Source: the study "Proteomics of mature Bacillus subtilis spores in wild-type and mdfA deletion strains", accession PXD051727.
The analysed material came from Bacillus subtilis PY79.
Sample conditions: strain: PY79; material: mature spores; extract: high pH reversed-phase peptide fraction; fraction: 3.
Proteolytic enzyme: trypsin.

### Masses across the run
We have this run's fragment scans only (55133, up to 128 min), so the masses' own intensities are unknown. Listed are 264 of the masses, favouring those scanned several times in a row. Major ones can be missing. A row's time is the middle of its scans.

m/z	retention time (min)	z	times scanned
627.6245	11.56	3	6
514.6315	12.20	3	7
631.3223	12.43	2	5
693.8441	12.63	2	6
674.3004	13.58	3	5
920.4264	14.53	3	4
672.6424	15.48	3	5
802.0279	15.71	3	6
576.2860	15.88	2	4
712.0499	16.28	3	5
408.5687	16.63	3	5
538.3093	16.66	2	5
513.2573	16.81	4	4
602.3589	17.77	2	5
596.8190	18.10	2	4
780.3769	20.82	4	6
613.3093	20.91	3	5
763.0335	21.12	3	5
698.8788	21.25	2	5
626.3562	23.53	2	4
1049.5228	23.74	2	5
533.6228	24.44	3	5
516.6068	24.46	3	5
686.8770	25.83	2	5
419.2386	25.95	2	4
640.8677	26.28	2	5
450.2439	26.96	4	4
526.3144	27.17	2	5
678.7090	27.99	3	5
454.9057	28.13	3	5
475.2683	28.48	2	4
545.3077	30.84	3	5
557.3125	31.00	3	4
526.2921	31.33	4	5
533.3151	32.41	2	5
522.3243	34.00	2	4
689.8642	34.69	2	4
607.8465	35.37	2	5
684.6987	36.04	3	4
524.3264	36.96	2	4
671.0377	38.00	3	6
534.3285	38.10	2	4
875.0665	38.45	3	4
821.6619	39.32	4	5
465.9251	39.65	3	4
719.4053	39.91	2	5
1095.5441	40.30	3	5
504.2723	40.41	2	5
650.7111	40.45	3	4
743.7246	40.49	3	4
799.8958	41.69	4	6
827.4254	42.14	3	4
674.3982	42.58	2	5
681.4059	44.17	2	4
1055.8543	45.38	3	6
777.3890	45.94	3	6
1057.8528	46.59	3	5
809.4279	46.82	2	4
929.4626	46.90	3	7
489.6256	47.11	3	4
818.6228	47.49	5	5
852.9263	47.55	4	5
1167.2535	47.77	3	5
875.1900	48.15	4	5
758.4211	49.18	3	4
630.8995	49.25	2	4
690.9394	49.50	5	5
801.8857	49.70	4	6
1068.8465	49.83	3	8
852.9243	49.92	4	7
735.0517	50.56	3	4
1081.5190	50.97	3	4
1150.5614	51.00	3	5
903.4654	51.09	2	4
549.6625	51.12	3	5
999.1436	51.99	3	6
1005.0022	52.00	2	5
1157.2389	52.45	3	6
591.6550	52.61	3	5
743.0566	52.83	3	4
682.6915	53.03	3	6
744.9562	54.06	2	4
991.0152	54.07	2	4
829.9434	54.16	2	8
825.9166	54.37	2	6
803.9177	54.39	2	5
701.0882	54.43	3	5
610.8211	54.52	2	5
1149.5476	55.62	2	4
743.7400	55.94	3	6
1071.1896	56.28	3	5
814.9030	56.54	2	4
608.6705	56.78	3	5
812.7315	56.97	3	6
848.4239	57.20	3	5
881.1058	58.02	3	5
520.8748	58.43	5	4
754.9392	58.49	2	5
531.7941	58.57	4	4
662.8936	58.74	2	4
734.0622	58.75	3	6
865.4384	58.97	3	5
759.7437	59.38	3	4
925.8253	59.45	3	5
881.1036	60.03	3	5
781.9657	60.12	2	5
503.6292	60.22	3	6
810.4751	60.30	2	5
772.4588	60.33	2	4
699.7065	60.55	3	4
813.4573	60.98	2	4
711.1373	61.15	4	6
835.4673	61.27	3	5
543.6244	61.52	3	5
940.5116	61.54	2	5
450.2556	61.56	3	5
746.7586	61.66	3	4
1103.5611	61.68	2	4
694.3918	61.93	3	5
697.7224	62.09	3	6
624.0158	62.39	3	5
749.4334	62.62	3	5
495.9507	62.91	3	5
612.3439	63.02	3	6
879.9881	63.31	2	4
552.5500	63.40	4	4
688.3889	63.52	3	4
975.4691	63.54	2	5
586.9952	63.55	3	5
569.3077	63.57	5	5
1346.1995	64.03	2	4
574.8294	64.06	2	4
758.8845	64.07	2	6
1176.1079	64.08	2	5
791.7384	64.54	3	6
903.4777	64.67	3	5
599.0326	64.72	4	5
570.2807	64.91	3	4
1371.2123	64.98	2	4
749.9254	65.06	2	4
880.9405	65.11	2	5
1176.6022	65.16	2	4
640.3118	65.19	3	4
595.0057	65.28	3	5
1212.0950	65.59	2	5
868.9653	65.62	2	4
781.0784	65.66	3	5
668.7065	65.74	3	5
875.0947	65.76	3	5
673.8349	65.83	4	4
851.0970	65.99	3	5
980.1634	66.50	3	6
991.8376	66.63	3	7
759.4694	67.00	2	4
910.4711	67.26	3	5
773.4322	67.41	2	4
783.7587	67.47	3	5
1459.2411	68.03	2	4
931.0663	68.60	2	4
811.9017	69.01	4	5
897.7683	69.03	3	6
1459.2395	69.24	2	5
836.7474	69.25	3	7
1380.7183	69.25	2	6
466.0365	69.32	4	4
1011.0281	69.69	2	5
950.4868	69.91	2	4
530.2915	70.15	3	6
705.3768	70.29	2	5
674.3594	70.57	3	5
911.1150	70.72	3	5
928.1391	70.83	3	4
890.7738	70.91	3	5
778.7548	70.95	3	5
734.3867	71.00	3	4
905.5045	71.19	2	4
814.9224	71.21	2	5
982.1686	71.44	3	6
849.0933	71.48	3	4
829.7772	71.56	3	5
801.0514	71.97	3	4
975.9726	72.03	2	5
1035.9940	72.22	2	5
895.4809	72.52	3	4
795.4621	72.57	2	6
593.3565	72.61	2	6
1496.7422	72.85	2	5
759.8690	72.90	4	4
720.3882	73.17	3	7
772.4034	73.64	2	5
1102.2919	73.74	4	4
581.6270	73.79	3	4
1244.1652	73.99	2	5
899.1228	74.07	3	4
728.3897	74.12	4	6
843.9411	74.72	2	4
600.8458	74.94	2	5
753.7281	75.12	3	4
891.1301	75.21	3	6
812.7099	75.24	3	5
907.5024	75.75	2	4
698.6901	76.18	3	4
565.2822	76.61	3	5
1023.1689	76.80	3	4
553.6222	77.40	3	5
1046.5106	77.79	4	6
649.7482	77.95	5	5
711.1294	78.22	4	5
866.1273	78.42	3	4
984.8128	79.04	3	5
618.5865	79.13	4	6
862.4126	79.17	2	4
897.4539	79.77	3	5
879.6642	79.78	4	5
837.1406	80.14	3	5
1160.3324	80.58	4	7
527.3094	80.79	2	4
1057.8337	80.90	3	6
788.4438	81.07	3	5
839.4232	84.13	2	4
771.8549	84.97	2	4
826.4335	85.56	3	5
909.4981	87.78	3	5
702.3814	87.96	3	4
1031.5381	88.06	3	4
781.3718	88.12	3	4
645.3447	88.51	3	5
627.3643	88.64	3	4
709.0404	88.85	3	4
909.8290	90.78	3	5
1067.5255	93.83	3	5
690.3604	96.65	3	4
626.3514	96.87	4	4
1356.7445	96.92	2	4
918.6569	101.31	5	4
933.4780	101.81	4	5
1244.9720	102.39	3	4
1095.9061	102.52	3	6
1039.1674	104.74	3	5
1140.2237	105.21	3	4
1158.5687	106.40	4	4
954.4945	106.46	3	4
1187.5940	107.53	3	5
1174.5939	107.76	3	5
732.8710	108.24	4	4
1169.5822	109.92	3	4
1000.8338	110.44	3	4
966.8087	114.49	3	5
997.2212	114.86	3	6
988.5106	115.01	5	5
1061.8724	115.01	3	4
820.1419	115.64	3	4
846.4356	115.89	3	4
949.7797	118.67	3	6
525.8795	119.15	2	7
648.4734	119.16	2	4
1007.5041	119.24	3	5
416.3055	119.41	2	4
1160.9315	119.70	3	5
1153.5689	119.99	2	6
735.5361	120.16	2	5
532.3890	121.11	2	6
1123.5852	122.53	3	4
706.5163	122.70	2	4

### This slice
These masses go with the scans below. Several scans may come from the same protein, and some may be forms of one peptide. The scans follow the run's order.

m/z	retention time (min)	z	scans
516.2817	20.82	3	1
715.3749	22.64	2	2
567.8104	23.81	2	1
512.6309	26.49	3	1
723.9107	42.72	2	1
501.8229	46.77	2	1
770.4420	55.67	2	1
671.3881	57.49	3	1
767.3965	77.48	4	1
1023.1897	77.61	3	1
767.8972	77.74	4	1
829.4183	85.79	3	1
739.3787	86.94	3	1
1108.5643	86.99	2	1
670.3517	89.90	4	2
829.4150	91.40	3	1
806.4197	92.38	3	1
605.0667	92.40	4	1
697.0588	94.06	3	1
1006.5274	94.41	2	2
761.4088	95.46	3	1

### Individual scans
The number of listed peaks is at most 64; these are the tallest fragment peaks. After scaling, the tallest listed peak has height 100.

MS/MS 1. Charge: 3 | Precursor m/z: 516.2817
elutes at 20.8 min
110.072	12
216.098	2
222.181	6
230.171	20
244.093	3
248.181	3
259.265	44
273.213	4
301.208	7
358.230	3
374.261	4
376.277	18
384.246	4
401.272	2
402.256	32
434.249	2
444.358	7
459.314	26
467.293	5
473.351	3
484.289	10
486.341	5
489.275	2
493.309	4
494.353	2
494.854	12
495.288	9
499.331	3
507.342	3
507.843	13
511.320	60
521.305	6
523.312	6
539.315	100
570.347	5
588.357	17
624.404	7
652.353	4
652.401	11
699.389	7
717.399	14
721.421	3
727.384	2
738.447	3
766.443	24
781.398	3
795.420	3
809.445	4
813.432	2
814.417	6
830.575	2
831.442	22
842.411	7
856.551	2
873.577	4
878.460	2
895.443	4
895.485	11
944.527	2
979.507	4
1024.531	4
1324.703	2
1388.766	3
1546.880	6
What each peak is:
ion	m/z
y1	376.277
y2	523.312
y3	652.353
y4	781.398
y5	895.443
b1	301.208
b2	402.256
b3	539.315
b4	652.401
b5	766.443
b6	895.485
b7	1024.531
y2-64	459.314
y3-64	588.357
y4-64	717.399
y5-64	831.442
y6-64	944.527
b2-18	384.246
b3-18	521.305
b6-17	878.460
a1	273.213
a2	374.261
a3	511.320
a4	624.404
a5	738.447
internal NE-28	216.098
internal NE	244.093
H immonium	110.072
cleaved tag	230.171
Best match: [+229.1629]-ATHINEEM[+15.9949]K[+229.1629]
Est. probability: 99%
Protein: Bifunctional malic/malolactic enzyme (ytsJ, O34962)

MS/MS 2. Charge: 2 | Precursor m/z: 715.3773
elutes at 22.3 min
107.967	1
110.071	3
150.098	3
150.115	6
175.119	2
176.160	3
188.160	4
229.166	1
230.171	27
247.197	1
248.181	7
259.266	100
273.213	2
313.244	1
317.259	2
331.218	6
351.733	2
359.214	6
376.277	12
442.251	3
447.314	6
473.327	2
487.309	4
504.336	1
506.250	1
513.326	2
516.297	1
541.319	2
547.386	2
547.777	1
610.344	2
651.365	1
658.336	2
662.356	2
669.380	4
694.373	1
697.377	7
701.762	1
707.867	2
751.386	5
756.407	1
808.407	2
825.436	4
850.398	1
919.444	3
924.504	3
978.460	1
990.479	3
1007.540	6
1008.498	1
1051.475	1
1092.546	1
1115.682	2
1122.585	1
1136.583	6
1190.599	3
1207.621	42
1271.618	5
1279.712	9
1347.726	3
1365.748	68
What each peak is:
ion	m/z
y1	376.277
y2	447.314
y3	610.344
y4	697.377
y5	825.436
y6	924.504
b1	359.214
b2	506.250
y5-17	808.407
y7-64	1007.540
b2-64	442.251
b3-64	541.319
b4-64	669.380
b5-64	756.407
b6-64	919.444
b7-64	990.479
a1	331.218
cleaved tag	230.171
Best match: [+229.1629]-EM[+15.9949]VQSM[+31.9898]AK[+229.1629]
Est. probability: 40%
Protein: Bifunctional malic/malolactic enzyme (ytsJ, O34962), if the peptide is right

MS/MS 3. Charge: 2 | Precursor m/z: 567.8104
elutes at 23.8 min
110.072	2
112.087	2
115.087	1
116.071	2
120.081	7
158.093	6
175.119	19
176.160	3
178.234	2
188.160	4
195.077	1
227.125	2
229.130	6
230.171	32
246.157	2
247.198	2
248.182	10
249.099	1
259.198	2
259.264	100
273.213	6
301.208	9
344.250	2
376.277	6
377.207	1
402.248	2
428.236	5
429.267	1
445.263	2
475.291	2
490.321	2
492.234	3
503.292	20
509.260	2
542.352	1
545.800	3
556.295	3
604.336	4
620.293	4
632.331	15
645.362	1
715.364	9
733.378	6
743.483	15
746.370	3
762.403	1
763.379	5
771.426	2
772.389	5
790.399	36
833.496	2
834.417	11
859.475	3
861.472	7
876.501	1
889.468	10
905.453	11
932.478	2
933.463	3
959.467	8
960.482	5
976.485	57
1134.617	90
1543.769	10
What each peak is:
ion	m/z
y1	175.119
y2	246.157
y4	402.248
y7	763.379
y8	834.417
b1	301.208
b3	503.292
b4	632.331
b5	733.378
b6	790.399
b7	889.468
y1-17	158.093
y2-17	229.130
b5-18	715.364
b6-18	772.389
a1	273.213
a2	344.250
a3	475.291
a4	604.336
a6	762.403
a7	861.472
precursor	1134.617
R-17 immonium	112.087
cleaved tag	230.171
Best match: [+229.1629]-AAMETGVAR
Est. probability: 99%
Protein: Bifunctional malic/malolactic enzyme (ytsJ, O34962)

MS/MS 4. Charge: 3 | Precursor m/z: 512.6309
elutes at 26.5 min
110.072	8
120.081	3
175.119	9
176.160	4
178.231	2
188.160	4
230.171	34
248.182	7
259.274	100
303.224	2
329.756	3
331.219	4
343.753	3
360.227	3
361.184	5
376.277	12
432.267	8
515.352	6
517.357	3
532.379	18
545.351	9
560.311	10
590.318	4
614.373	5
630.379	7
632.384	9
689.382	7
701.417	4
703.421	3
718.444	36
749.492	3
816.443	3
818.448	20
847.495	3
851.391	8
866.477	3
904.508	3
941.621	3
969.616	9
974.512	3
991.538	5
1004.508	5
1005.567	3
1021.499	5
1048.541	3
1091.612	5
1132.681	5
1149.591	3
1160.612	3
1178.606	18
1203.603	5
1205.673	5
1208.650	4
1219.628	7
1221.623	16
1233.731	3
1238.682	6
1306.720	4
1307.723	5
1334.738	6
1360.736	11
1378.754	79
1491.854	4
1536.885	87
What each peak is:
ion	m/z
y1	376.277
y2	532.379
y4	718.444
y6	904.508
y7	991.538
y9	1205.673
b1	331.219
b2	432.267
b3	545.351
b4	632.384
b5	703.421
b6	818.448
b8	1004.508
b9	1160.612
y2-17	515.352
y3-17	630.379
y4-17	701.417
y5-17	816.443
y7-17	974.512
b4-18	614.373
a1	303.224
a3	517.357
cleaved tag	230.171
Best match: [+229.1629]-TTLSADADRK[+229.1629]
Est. probability: 99%
Protein: Phosphoenolpyruvate carboxykinase (ATP) (pckA, P54418)
Probably co-isolated: [+229.1629]-VK[+229.1629]PGEYTER [z=3] - y1 175.119, y7 851.391, b5 969.616, b6 1132.681, y8 1208.650, b7 1233.731

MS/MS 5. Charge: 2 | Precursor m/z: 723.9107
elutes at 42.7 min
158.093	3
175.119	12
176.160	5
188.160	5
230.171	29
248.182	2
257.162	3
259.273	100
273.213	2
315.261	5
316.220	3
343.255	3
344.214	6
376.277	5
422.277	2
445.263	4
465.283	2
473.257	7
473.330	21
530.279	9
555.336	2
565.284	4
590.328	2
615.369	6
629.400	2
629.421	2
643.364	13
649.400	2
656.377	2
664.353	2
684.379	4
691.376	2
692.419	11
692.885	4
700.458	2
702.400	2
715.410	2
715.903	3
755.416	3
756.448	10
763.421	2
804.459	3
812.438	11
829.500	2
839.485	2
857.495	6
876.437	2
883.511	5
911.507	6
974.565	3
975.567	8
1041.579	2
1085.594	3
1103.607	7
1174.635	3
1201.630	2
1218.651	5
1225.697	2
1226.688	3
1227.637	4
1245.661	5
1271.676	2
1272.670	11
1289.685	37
What each peak is:
ion	m/z
y1	175.119
y6	590.328
y7	691.376
y8	804.459
y10	974.565
y11	1103.607
b1	344.214
b2	473.257
b3	530.279
b4	643.364
b5	756.448
b6	857.495
y1-17	158.093
y2-17	257.162
y11-18	1085.594
b6-18	839.485
a1	316.220
a2	445.263
a4	615.369
cleaved tag	230.171
Best match: [+229.1629]-NEGILTSTGAVR
Est. probability: 99%
Protein: Phosphoenolpyruvate carboxykinase (ATP) (pckA, P54418)
Probably co-isolated: [+229.1629]-LM[+15.9949]EEAGVPK[+229.1629] [z=2] - y1 376.277, y2 473.330, y4 629.421, y5 700.458, y6 829.500, b6 876.437

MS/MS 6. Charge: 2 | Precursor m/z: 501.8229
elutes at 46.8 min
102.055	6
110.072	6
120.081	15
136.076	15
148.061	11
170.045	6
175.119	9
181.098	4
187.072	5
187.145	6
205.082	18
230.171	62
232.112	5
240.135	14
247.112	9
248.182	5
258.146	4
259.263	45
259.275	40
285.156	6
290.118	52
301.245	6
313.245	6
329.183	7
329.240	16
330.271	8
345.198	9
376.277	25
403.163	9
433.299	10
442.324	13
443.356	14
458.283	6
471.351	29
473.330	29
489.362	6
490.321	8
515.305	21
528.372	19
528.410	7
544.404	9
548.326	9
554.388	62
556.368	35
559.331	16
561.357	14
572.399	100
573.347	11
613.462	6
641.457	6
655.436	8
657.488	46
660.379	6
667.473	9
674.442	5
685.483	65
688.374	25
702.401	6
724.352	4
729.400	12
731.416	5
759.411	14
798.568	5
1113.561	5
What each peak is:
ion	m/z
y1	148.061
y2	205.082
b2	471.351
b3	572.399
b4	685.483
b5	798.568
y2-18	187.072
b3-18	554.388
b4-18	667.473
a1	330.271
a2	443.356
a3	544.404
a4	657.488
E immonium	102.055
cleaved tag	230.171
Best match: K[+229.1629]LTIIGE
Est. probability: 65%
Protein: Bifunctional malic/malolactic enzyme (ytsJ, O34962), if the peptide is right

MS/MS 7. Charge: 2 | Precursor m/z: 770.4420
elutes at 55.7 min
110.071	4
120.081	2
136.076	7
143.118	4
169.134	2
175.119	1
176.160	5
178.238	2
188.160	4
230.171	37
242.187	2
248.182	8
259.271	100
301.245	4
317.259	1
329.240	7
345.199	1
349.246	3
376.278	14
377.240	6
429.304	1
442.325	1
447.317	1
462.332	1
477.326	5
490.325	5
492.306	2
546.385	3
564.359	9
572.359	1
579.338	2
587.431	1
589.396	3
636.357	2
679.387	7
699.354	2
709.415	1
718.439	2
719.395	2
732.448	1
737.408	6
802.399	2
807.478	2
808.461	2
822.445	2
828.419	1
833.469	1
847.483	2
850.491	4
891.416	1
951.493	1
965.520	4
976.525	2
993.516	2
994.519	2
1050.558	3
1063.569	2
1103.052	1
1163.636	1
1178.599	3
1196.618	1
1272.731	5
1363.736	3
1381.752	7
What each peak is:
ion	m/z
y1	376.278
y2	477.326
y3	564.359
y5	822.445
y6	951.493
y7	1050.558
y8	1163.636
b1	377.240
b2	490.325
b3	589.396
b4	718.439
b5	847.483
b6	976.525
a1	349.246
a2	462.332
F immonium	120.081
cleaved tag	230.171
Best match: [+229.1629]-FIVEEESTK[+229.1629]
Est. probability: 90%
Protein: Phosphoenolpyruvate carboxykinase (ATP) (pckA, P54418)

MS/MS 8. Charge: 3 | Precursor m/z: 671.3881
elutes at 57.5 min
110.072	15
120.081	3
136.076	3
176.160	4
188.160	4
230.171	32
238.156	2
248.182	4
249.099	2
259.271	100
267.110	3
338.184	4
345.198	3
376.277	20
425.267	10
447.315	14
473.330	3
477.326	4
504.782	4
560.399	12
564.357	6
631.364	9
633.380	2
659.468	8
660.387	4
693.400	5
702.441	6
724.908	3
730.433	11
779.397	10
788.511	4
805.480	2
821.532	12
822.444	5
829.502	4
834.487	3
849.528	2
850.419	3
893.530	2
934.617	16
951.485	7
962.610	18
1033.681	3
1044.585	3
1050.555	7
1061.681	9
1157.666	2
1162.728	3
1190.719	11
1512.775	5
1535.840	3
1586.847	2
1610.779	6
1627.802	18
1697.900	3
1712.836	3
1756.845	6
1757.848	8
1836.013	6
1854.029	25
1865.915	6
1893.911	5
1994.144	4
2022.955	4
Against scan 7, the neutral mass is about 472.27 Da heavier. Recurring here: scan 7's y1, y2, y3, y5, y6 and y7. Shifted by that mass: that scan's b1 to 849.528 (b3 here), b2 to 962.610 (b4 here), b3 to 1061.681 (b5 here), b4 to 1190.719 (b6 here).
What each peak is:
ion	m/z
y1	376.277
y2	477.326
y3	564.357
y4	693.400
y5	822.444
y6	951.485
y7	1050.555
y10^2	834.487
b1	345.198
b3	849.528
b3^2	425.267
b4	962.610
b5	1061.681
b6	1190.719
b7^2	660.387
b8^2	724.908
b9	1535.840
a3	821.532
a4	934.617
a5	1033.681
a6	1162.728
F immonium	120.081
cleaved tag	230.171
Best match: [+229.1629]-DK[+229.1629]FIVEEESTK[+229.1629]
Est. probability: 99%
Protein: Phosphoenolpyruvate carboxykinase (ATP) (pckA, P54418)

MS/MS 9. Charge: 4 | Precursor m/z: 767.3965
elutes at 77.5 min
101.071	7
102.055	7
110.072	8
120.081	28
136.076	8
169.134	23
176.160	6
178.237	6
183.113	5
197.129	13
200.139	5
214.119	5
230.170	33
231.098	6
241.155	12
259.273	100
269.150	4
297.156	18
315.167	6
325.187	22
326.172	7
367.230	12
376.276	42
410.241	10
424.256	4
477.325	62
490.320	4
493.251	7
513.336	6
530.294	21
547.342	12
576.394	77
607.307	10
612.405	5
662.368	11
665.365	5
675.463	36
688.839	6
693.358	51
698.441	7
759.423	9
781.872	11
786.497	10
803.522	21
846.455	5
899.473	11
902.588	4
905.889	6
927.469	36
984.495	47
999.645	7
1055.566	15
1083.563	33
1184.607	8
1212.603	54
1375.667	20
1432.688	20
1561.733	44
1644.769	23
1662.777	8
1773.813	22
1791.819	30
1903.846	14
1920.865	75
What each peak is:
ion	m/z
y1	376.276
y2	477.325
y3	576.394
y4	675.463
y5	803.522
y6	902.588
y7	999.645
y13^2	846.455
b1	367.230
b2	530.294
b3	693.358
b5	927.469
b6	984.495
b7	1083.563
b8	1212.603
b9	1375.667
b10	1432.688
b11	1561.733
b12	1662.777
b13	1791.819
b14	1920.865
y5-17	786.497
b12-18	1644.769
b13-18	1773.813
a3	665.365
a5	899.473
a7	1055.566
a8	1184.607
internal PV-28	169.134
internal PV	197.129
internal ET	231.098
internal PVQ	325.187
internal PVQV	424.256
Q immonium	101.071
E immonium	102.055
H immonium	110.072
F immonium	120.081
Y immonium	136.076
cleaved tag	230.170
Best match: [+229.1629]-HYYPHGVEYGETEEFPVQVVTK[+229.1629]
Est. probability: 99%
Protein: Uncharacterized protein YlbA (ylbA, O34743)

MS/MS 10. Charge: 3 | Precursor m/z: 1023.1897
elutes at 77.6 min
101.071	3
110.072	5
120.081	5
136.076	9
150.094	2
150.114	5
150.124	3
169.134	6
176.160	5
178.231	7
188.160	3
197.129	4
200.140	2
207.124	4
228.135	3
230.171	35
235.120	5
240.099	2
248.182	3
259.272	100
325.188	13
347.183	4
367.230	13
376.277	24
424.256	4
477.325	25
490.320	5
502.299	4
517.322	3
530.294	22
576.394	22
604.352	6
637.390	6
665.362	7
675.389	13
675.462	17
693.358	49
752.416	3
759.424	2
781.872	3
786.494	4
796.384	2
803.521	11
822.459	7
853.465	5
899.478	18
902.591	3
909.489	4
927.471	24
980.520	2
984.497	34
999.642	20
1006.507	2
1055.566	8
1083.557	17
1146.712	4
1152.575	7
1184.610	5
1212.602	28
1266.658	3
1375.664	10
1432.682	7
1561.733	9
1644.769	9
What each peak is:
ion	m/z
y1	376.277
y2	477.325
y3	576.394
y4	675.462
y5	803.521
y6	902.591
y7	999.642
y8	1146.712
b1	367.230
b2	530.294
b3	693.358
b3^2	347.183
b5	927.471
b6	984.497
b7	1083.557
b8	1212.602
b9	1375.664
b10	1432.682
b11	1561.733
y5-17	786.494
b12-18	1644.769
a2	502.299
a3	665.362
a5	899.478
a7	1055.566
a8	1184.610
internal PV-28	169.134
internal PV	197.129
internal VQ-28	200.140
internal PH-28	207.124
internal VQ	228.135
internal PH	235.120
internal PVQ	325.188
internal PVQV	424.256
Q immonium	101.071
H immonium	110.072
F immonium	120.081
Y immonium	136.076
cleaved tag	230.171
Best match: [+229.1629]-HYYPHGVEYGETEEFPVQVVTK[+229.1629] isolated at M+1
Est. probability: 99%
Protein: Uncharacterized protein YlbA (ylbA, O34743)

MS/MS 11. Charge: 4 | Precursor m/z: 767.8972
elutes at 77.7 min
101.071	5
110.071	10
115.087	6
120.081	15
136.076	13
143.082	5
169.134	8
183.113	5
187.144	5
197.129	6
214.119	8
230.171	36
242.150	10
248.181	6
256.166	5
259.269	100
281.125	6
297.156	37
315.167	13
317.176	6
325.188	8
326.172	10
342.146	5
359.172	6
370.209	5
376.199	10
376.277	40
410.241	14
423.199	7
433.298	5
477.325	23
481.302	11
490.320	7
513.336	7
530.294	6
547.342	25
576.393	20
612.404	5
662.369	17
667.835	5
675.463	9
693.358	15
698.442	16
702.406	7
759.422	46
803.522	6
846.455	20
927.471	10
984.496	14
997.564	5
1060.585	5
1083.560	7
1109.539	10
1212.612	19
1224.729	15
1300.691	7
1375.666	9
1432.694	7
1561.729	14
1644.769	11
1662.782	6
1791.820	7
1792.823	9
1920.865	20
What each peak is:
ion	m/z
y1	376.277
y2	477.325
y3	576.393
y4	675.463
y5	803.522
y13^2	846.455
b2	530.294
b3	693.358
b5	927.471
b6	984.496
b7	1083.560
b8	1212.612
b9	1375.666
b10	1432.694
b11	1561.729
b12	1662.782
b13	1791.820
b14	1920.865
b12-18	1644.769
internal PVQ	325.188
internal HGVE	423.199
Q immonium	101.071
H immonium	110.071
F immonium	120.081
Y immonium	136.076
cleaved tag	230.171
b13+i	1792.823
Best match: [+229.1629]-HYYPHGVEYGETEEFPVQVVTK[+229.1629] isolated at M+2
Est. probability: 99%
Protein: Uncharacterized protein YlbA (ylbA, O34743)

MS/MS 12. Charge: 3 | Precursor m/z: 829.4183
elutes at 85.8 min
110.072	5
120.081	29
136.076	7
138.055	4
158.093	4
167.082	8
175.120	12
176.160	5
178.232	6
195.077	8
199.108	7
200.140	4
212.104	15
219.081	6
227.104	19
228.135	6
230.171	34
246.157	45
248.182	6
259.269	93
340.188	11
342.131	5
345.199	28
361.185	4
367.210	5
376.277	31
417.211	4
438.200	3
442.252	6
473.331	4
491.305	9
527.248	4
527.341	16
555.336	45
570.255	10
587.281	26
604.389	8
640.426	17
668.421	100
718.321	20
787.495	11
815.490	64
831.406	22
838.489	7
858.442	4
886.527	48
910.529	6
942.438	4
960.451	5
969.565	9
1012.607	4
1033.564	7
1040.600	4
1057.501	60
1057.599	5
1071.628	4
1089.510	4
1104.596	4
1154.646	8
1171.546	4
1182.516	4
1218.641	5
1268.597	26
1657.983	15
What each peak is:
ion	m/z
y1	175.120
y2	246.157
y3	361.185
y5	587.281
y6	718.321
y7	831.406
y8	960.451
y9	1057.501
y10	1171.546
y11	1268.597
b1	345.199
b2	442.252
b3	555.336
b4	668.421
b5	815.490
b6	886.527
b7	1033.564
b8	1104.596
b9	1218.641
y1-17	158.093
y5-17	570.255
y8-18	942.438
b7-64	969.565
b8-64	1040.600
b9-64	1154.646
a3	527.341
a4	640.426
a5	787.495
internal PE-28	199.108
internal NP	212.104
internal AM[+15.9949]	219.081
internal PE	227.104
internal PEI	340.188
internal PED	342.131
internal PNPE	438.200
F immonium	120.081
cleaved tag	230.171
Best match: [+229.1629]-DPIIFAM[+15.9949]ANPNPEIMPEDAR
Est. probability: 90%
Protein: Bifunctional malic/malolactic enzyme (ytsJ, O34962)

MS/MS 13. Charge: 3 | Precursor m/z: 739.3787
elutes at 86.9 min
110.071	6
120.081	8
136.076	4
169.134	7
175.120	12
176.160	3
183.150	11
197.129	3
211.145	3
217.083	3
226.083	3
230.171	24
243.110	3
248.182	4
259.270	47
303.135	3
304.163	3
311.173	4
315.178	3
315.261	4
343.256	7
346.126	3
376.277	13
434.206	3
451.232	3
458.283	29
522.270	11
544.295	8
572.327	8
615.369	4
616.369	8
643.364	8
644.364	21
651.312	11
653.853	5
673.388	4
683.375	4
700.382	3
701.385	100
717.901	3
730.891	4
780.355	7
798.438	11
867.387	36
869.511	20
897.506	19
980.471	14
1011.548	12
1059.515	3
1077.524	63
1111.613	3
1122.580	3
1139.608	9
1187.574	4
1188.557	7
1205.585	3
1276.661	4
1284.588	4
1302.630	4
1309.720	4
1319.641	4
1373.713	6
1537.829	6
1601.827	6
What each peak is:
ion	m/z
y1	175.120
y2	304.163
y3	451.232
y4	522.270
y5	651.312
y6	780.355
y7	867.387
y8	980.471
y9	1077.524
y10	1205.585
b1	343.256
b2	458.283
b3	644.364
b4	701.385
b5	798.438
b6	897.506
b7	1011.548
b8	1139.608
y3-17	434.206
y9-18	1059.515
y10-18	1187.574
y10-17	1188.557
b4-18	683.375
b8-17	1122.580
a1	315.261
a3	616.369
a4	673.388
a6	869.511
a8	1111.613
internal PV-28	169.134
internal PI-28	183.150
internal PV	197.129
internal PI	211.145
internal SE	217.083
internal NQ	243.110
internal PVN	311.173
internal SEE	346.126
F immonium	120.081
cleaved tag	230.171
Best match: [+229.1629]-IDWGPVNQPISEEAFER
Est. probability: 99%
Protein: Phosphoenolpyruvate carboxykinase (ATP) (pckA, P54418)

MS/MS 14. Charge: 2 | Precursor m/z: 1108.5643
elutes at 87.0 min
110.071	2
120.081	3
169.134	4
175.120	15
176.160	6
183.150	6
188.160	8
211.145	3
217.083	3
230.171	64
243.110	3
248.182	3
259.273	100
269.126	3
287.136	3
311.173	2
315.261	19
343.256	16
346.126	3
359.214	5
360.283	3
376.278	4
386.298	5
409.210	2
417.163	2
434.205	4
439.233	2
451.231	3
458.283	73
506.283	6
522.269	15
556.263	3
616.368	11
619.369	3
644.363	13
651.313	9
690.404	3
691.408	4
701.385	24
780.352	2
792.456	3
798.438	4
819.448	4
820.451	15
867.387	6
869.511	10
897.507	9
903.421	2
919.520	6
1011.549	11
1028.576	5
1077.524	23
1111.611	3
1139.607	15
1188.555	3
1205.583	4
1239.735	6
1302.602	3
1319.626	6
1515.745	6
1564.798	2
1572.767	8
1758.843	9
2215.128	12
The same neutral mass as scan 13, in a different charge state and at about the same time. The peaks in common include that scan's y1, y3, y4, y5, y6, y7, y9 and y10.
What each peak is:
ion	m/z
y1	175.120
y3	451.231
y4	522.269
y5	651.313
y6	780.352
y7	867.387
y9	1077.524
y10	1205.583
y11	1319.626
y13	1515.745
y14	1572.767
y15	1758.843
b1	343.256
b2	458.283
b3	644.363
b4	701.385
b5	798.438
b6	897.507
b7	1011.549
b8	1139.607
y2-17	287.136
y3-17	434.205
y10-17	1188.555
y11-17	1302.602
a1	315.261
a3	616.368
a6	869.511
a8	1111.611
internal PI-28	183.150
internal PI	211.145
internal SE	217.083
internal NQ	243.110
internal PVN	311.173
internal SEE	346.126
internal SEEA	417.163
internal PVNQ	439.233
internal PISEE	556.263
F immonium	120.081
cleaved tag	230.171
Best match: [+229.1629]-IDWGPVNQPISEEAFER
Est. probability: 99%
Protein: Phosphoenolpyruvate carboxykinase (ATP) (pckA, P54418)

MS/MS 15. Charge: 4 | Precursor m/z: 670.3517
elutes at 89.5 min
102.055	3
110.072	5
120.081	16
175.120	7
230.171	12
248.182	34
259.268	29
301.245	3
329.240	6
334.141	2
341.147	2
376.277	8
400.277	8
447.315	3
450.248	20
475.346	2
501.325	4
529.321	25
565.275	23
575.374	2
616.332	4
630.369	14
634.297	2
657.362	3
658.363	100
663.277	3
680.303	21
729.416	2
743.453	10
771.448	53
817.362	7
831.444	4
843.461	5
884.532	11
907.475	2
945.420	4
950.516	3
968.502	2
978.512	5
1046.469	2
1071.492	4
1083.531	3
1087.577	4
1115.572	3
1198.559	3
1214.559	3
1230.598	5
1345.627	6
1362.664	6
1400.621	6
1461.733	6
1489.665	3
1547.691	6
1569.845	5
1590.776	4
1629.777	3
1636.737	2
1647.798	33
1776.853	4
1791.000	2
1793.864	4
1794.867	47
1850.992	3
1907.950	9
What each peak is: no ion series assigned
Best match: unidentified

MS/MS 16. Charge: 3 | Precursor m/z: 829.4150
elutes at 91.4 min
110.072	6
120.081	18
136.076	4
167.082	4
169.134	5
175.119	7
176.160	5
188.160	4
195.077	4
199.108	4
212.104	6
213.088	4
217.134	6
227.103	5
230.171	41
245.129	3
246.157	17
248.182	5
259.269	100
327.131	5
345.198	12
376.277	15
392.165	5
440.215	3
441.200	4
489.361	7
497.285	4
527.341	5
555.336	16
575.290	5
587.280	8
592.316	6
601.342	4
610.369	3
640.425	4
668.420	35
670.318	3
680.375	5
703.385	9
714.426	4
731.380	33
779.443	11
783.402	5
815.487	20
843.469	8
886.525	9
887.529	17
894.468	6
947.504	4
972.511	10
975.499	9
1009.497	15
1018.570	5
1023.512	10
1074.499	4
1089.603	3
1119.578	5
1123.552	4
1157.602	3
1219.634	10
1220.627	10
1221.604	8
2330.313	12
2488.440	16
The same precursor as scan 12, but 6 min later. A modification may sit on another residue here, which would move the fragments between the two sites. The peaks in common include scan 12's b1, b3, b4, b5, b6, y1, y2 and y5.
What each peak is:
ion	m/z
y1	175.119
y2	246.157
y5	587.280
b1	345.198
b3	555.336
b4	668.420
b5	815.487
b6	886.525
y6-64	670.318
y7-64	783.402
y9-64	1009.497
a3	527.341
a4	640.425
F immonium	120.081
cleaved tag	230.171
Best match: [+229.1629]-DPIIFAMANPNPEIM[+15.9949]PEDAR
Est. probability: 60%
Alternative assignments: [+229.1629]-DPIIFAM[+15.9949]ANPNPEIMPEDAR (confidence 30%)
The site of the modification is ambiguous.
Protein: Bifunctional malic/malolactic enzyme (ytsJ, O34962)

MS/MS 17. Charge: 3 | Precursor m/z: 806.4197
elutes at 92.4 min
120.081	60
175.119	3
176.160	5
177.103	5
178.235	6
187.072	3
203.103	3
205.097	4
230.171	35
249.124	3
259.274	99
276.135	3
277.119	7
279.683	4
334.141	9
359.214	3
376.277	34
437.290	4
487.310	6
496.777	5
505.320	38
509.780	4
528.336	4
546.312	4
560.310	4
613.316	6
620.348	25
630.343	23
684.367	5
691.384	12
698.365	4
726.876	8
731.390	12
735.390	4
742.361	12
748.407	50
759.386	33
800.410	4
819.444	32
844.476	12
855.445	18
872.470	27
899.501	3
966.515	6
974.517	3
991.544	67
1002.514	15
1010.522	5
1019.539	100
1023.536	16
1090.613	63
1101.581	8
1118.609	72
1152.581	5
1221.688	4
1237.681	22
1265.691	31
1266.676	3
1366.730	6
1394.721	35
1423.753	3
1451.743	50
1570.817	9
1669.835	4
What each peak is:
ion	m/z
y1	376.277
y2	505.320
y3	620.348
y4	691.384
y5	748.407
y6	819.444
y7	966.515
y8	1023.536
y9	1152.581
b1	359.214
b3	630.343
b4	759.386
b5	872.470
b6	1019.539
b7	1118.609
b9	1394.721
b10	1451.743
b12	1669.835
y2-18	487.310
b3-17	613.316
b4-17	742.361
b5-17	855.445
b6-17	1002.514
b7-17	1101.581
a4	731.390
a5	844.476
a6	991.544
a7	1090.613
a9	1366.730
a10	1423.753
precursor-18^3	800.410
internal GF-28	177.103
internal EG	187.072
internal GF	205.097
internal FE-28	249.124
internal GFA	276.135
internal FE	277.119
internal FEG	334.141
F immonium	120.081
cleaved tag	230.171
Best match: [+229.1629]-ERDELFVFEGFAGADEK[+229.1629]
Est. probability: 99%
Protein: Phosphoenolpyruvate carboxykinase (ATP) (pckA, P54418)

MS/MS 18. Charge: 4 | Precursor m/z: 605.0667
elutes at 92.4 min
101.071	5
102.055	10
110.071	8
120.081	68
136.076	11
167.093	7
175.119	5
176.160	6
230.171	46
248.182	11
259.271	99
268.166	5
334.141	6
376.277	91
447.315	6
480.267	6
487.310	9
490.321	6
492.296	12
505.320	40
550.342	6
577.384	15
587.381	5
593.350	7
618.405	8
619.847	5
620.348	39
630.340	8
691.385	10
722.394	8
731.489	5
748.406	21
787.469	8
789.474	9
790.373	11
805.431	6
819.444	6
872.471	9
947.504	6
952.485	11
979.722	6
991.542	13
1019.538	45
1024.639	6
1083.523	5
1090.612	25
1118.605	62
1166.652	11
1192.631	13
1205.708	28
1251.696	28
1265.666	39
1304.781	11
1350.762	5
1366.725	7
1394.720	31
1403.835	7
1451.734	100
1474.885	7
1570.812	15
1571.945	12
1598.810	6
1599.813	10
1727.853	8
The same neutral mass as scan 17, at another charge and at about the same time. The peaks in common include that scan's b9, b10, y1, y2, y3, y4, y5 and y6.
What each peak is:
ion	m/z
y1	376.277
y2	505.320
y3	620.348
y4	691.385
y5	748.406
y6	819.444
b3	630.340
b5	872.471
b6	1019.538
b7	1118.605
b8	1265.666
b9	1394.720
b10	1451.734
b11	1598.810
y2-18	487.310
a6	991.542
a7	1090.612
a9	1366.725
a11	1570.812
internal FEG	334.141
E immonium	102.055
F immonium	120.081
cleaved tag	230.171
b11+i	1599.813
Best match: [+229.1629]-ERDELFVFEGFAGADEK[+229.1629]
Est. probability: 99%
Protein: Phosphoenolpyruvate carboxykinase (ATP) (pckA, P54418)

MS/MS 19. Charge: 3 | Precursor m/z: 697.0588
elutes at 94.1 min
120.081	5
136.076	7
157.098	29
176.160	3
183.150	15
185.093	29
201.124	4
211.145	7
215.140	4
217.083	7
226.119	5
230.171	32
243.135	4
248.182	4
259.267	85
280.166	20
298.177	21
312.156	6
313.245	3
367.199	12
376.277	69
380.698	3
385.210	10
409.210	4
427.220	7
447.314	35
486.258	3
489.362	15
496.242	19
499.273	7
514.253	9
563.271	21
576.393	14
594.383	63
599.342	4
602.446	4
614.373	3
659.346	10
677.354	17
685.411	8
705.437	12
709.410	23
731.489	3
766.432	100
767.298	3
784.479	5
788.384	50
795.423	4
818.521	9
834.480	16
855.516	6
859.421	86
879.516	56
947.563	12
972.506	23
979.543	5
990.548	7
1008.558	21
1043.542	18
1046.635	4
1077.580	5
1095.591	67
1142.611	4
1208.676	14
What each peak is:
ion	m/z
y1	376.277
y2	489.362
y3	576.393
y4	705.437
y5	834.480
y6	947.563
y7	1046.635
b3	563.271
b5	788.384
b6	859.421
b7	972.506
b8	1043.542
b9	1142.611
b3-64	499.273
b6-64	795.423
b8-64	979.543
cleaved tag	230.171
Best match: [+229.1629]-AM[+15.9949]DPQALAVLEESLK[+229.1629]
Est. probability: 99%
Protein: Polyketide synthase PksL (pksL, Q05470)

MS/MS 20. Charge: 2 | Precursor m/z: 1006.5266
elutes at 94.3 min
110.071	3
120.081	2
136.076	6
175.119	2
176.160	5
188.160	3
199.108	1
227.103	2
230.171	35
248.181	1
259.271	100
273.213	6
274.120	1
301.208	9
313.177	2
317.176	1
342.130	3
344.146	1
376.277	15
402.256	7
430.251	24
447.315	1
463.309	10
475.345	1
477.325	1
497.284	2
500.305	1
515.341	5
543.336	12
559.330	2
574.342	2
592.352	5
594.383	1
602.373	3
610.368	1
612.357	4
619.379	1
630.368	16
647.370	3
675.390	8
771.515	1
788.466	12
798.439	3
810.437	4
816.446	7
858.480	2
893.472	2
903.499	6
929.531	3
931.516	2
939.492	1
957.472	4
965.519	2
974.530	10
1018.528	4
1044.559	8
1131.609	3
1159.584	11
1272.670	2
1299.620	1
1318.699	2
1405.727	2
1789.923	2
What each peak is:
ion	m/z
y1	376.277
y2	463.309
y3	592.352
b1	301.208
b2	430.251
b3	543.336
b4	630.368
b5	816.446
b6	929.531
b7	1044.559
b8	1159.584
b9	1272.670
y3-18	574.342
y4-64	675.390
y6-64	903.499
y7-64	1018.528
y8-64	1131.609
b4-18	612.357
b5-18	798.439
a1	273.213
a2	402.256
a3	515.341
a4	602.373
internal LDD	344.146
cleaved tag	230.171
Best match: [+229.1629]-AELSWLDDLM[+15.9949]ESK[+229.1629] isolated at M+1
Est. probability: 99%
Protein: Uncharacterized protein YlbA (ylbA, O34743)

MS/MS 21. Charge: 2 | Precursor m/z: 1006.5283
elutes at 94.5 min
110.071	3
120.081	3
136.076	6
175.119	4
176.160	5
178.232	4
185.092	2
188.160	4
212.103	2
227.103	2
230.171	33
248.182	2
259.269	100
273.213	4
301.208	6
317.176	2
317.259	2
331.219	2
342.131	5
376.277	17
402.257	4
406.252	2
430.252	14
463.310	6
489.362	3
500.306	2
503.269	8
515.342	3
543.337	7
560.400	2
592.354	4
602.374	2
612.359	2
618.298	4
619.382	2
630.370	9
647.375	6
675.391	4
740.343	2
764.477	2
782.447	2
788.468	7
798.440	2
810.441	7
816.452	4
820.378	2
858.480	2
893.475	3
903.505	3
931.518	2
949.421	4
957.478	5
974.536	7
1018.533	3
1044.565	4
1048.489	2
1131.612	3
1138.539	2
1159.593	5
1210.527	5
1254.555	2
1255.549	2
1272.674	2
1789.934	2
What each peak is:
ion	m/z
y1	376.277
y2	463.310
y3	592.354
b1	301.208
b2	430.252
b3	543.337
b4	630.370
b5	816.452
b7	1044.565
b8	1159.593
b9	1272.674
y4-64	675.391
y6-64	903.505
y7-64	1018.533
y8-64	1131.612
b4-18	612.359
b5-18	798.440
a1	273.213
a2	402.257
a3	515.342
a4	602.374
cleaved tag	230.171
Best match: [+229.1629]-AELSWLDDLM[+15.9949]ESK[+229.1629] isolated at M+1
Est. probability: 99%
Protein: Uncharacterized protein YlbA (ylbA, O34743)

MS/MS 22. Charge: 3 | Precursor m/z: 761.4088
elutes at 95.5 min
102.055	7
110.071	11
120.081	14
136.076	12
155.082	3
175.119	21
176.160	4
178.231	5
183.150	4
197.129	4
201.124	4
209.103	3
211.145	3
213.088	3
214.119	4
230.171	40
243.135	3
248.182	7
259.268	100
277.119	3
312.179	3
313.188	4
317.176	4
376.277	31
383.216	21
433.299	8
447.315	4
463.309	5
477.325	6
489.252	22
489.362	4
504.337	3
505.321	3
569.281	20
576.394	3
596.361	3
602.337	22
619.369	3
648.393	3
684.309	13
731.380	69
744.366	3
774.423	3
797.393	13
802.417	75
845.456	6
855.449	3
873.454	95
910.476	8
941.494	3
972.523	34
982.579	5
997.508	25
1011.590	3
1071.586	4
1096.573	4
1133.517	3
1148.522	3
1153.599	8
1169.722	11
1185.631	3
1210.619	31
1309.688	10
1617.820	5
What each peak is:
ion	m/z
y1	175.119
y2	312.179
y3	383.216
y5	569.281
y6	684.309
y7	797.393
y8	910.476
y9	997.508
y10	1096.573
y11	1153.599
y12	1210.619
y13	1309.688
b3	489.252
b4	602.337
b5	731.380
b6	802.417
b7	873.454
b8	972.523
b9	1071.586
b11	1185.631
b7-18	855.449
a6	774.423
a7	845.456
internal SL	201.124
internal AH	209.103
internal VGG	214.119
internal IE	243.135
internal VVGG	313.188
E immonium	102.055
H immonium	110.071
cleaved tag	230.171
Best match: [+229.1629]-SGDIEAAVVGGVSLLDADAHR isolated at M+1
Est. probability: 99%
Protein: Polyketide synthase PksL (pksL, Q05470)

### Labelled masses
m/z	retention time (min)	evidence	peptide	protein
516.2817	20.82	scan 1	[+229.1629]-ATHINEEM[+15.9949]K[+229.1629]	ytsJ
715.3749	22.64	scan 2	[+229.1629]-EM[+15.9949]VQSM[+31.9898]AK[+229.1629] (only a guess)	ytsJ, if the peptide is right
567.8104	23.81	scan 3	[+229.1629]-AAMETGVAR	ytsJ
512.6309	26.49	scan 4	[+229.1629]-TTLSADADRK[+229.1629]	pckA
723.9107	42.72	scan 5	[+229.1629]-NEGILTSTGAVR	pckA
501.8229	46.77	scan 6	K[+229.1629]LTIIGE (uncertain)	ytsJ, if the peptide is right
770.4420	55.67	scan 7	[+229.1629]-FIVEEESTK[+229.1629]	pckA
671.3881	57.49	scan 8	[+229.1629]-DK[+229.1629]FIVEEESTK[+229.1629]	pckA
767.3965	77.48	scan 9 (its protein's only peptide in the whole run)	[+229.1629]-HYYPHGVEYGETEEFPVQVVTK[+229.1629]	ylbA (rests on one peptide)
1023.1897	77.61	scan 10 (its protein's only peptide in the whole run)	[+229.1629]-HYYPHGVEYGETEEFPVQVVTK[+229.1629] isolated at M+1	ylbA (rests on one peptide)
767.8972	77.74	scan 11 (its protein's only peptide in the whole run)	[+229.1629]-HYYPHGVEYGETEEFPVQVVTK[+229.1629] isolated at M+2	ylbA (rests on one peptide)
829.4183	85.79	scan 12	[+229.1629]-DPIIFAM[+15.9949]ANPNPEIMPEDAR	ytsJ
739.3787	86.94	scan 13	[+229.1629]-IDWGPVNQPISEEAFER	pckA
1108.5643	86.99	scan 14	[+229.1629]-IDWGPVNQPISEEAFER	pckA
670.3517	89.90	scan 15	unknown	-
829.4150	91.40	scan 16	[+229.1629]-DPIIFAMANPNPEIM[+15.9949]PEDAR (site uncertain)	ytsJ
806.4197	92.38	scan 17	[+229.1629]-ERDELFVFEGFAGADEK[+229.1629]	pckA
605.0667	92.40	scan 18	[+229.1629]-ERDELFVFEGFAGADEK[+229.1629]	pckA
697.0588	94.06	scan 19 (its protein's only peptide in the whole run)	[+229.1629]-AM[+15.9949]DPQALAVLEESLK[+229.1629]	pksL (rests on one peptide)
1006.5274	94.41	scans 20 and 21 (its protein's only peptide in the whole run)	[+229.1629]-AELSWLDDLM[+15.9949]ESK[+229.1629] isolated at M+1	ylbA (rests on one peptide)
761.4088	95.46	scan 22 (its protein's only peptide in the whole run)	[+229.1629]-SGDIEAAVVGGVSLLDADAHR isolated at M+1	pksL (rests on one peptide)

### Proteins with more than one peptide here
- Scans 1, 3, 12 and 16: 3 peptides of Bifunctional malic/malolactic enzyme (ytsJ, O34962). These scans cover residues 278-297, 333-341 and 382-390 of its 410 residues. Scans 2 and 6 may belong here too.
- Scans 4, 5, 7, 8, 13, 14, 17 and 18: 6 peptides of Phosphoenolpyruvate carboxykinase (ATP) (pckA, P54418). These scans cover residues 36-47, 60-70, 73-89, 100-116 and 240-249 of its 527 residues.
- Scans 9, 10, 11, 20 and 21: 2 peptides of Uncharacterized protein YlbA (ylbA, O34743). These scans cover residues 14-26 and 82-103 of its 120 residues.
- Scans 19 and 22: 2 peptides of Polyketide synthase PksL (pksL, Q05470). These scans cover residues 4153-4167 and 4253-4273 of its 4538 residues.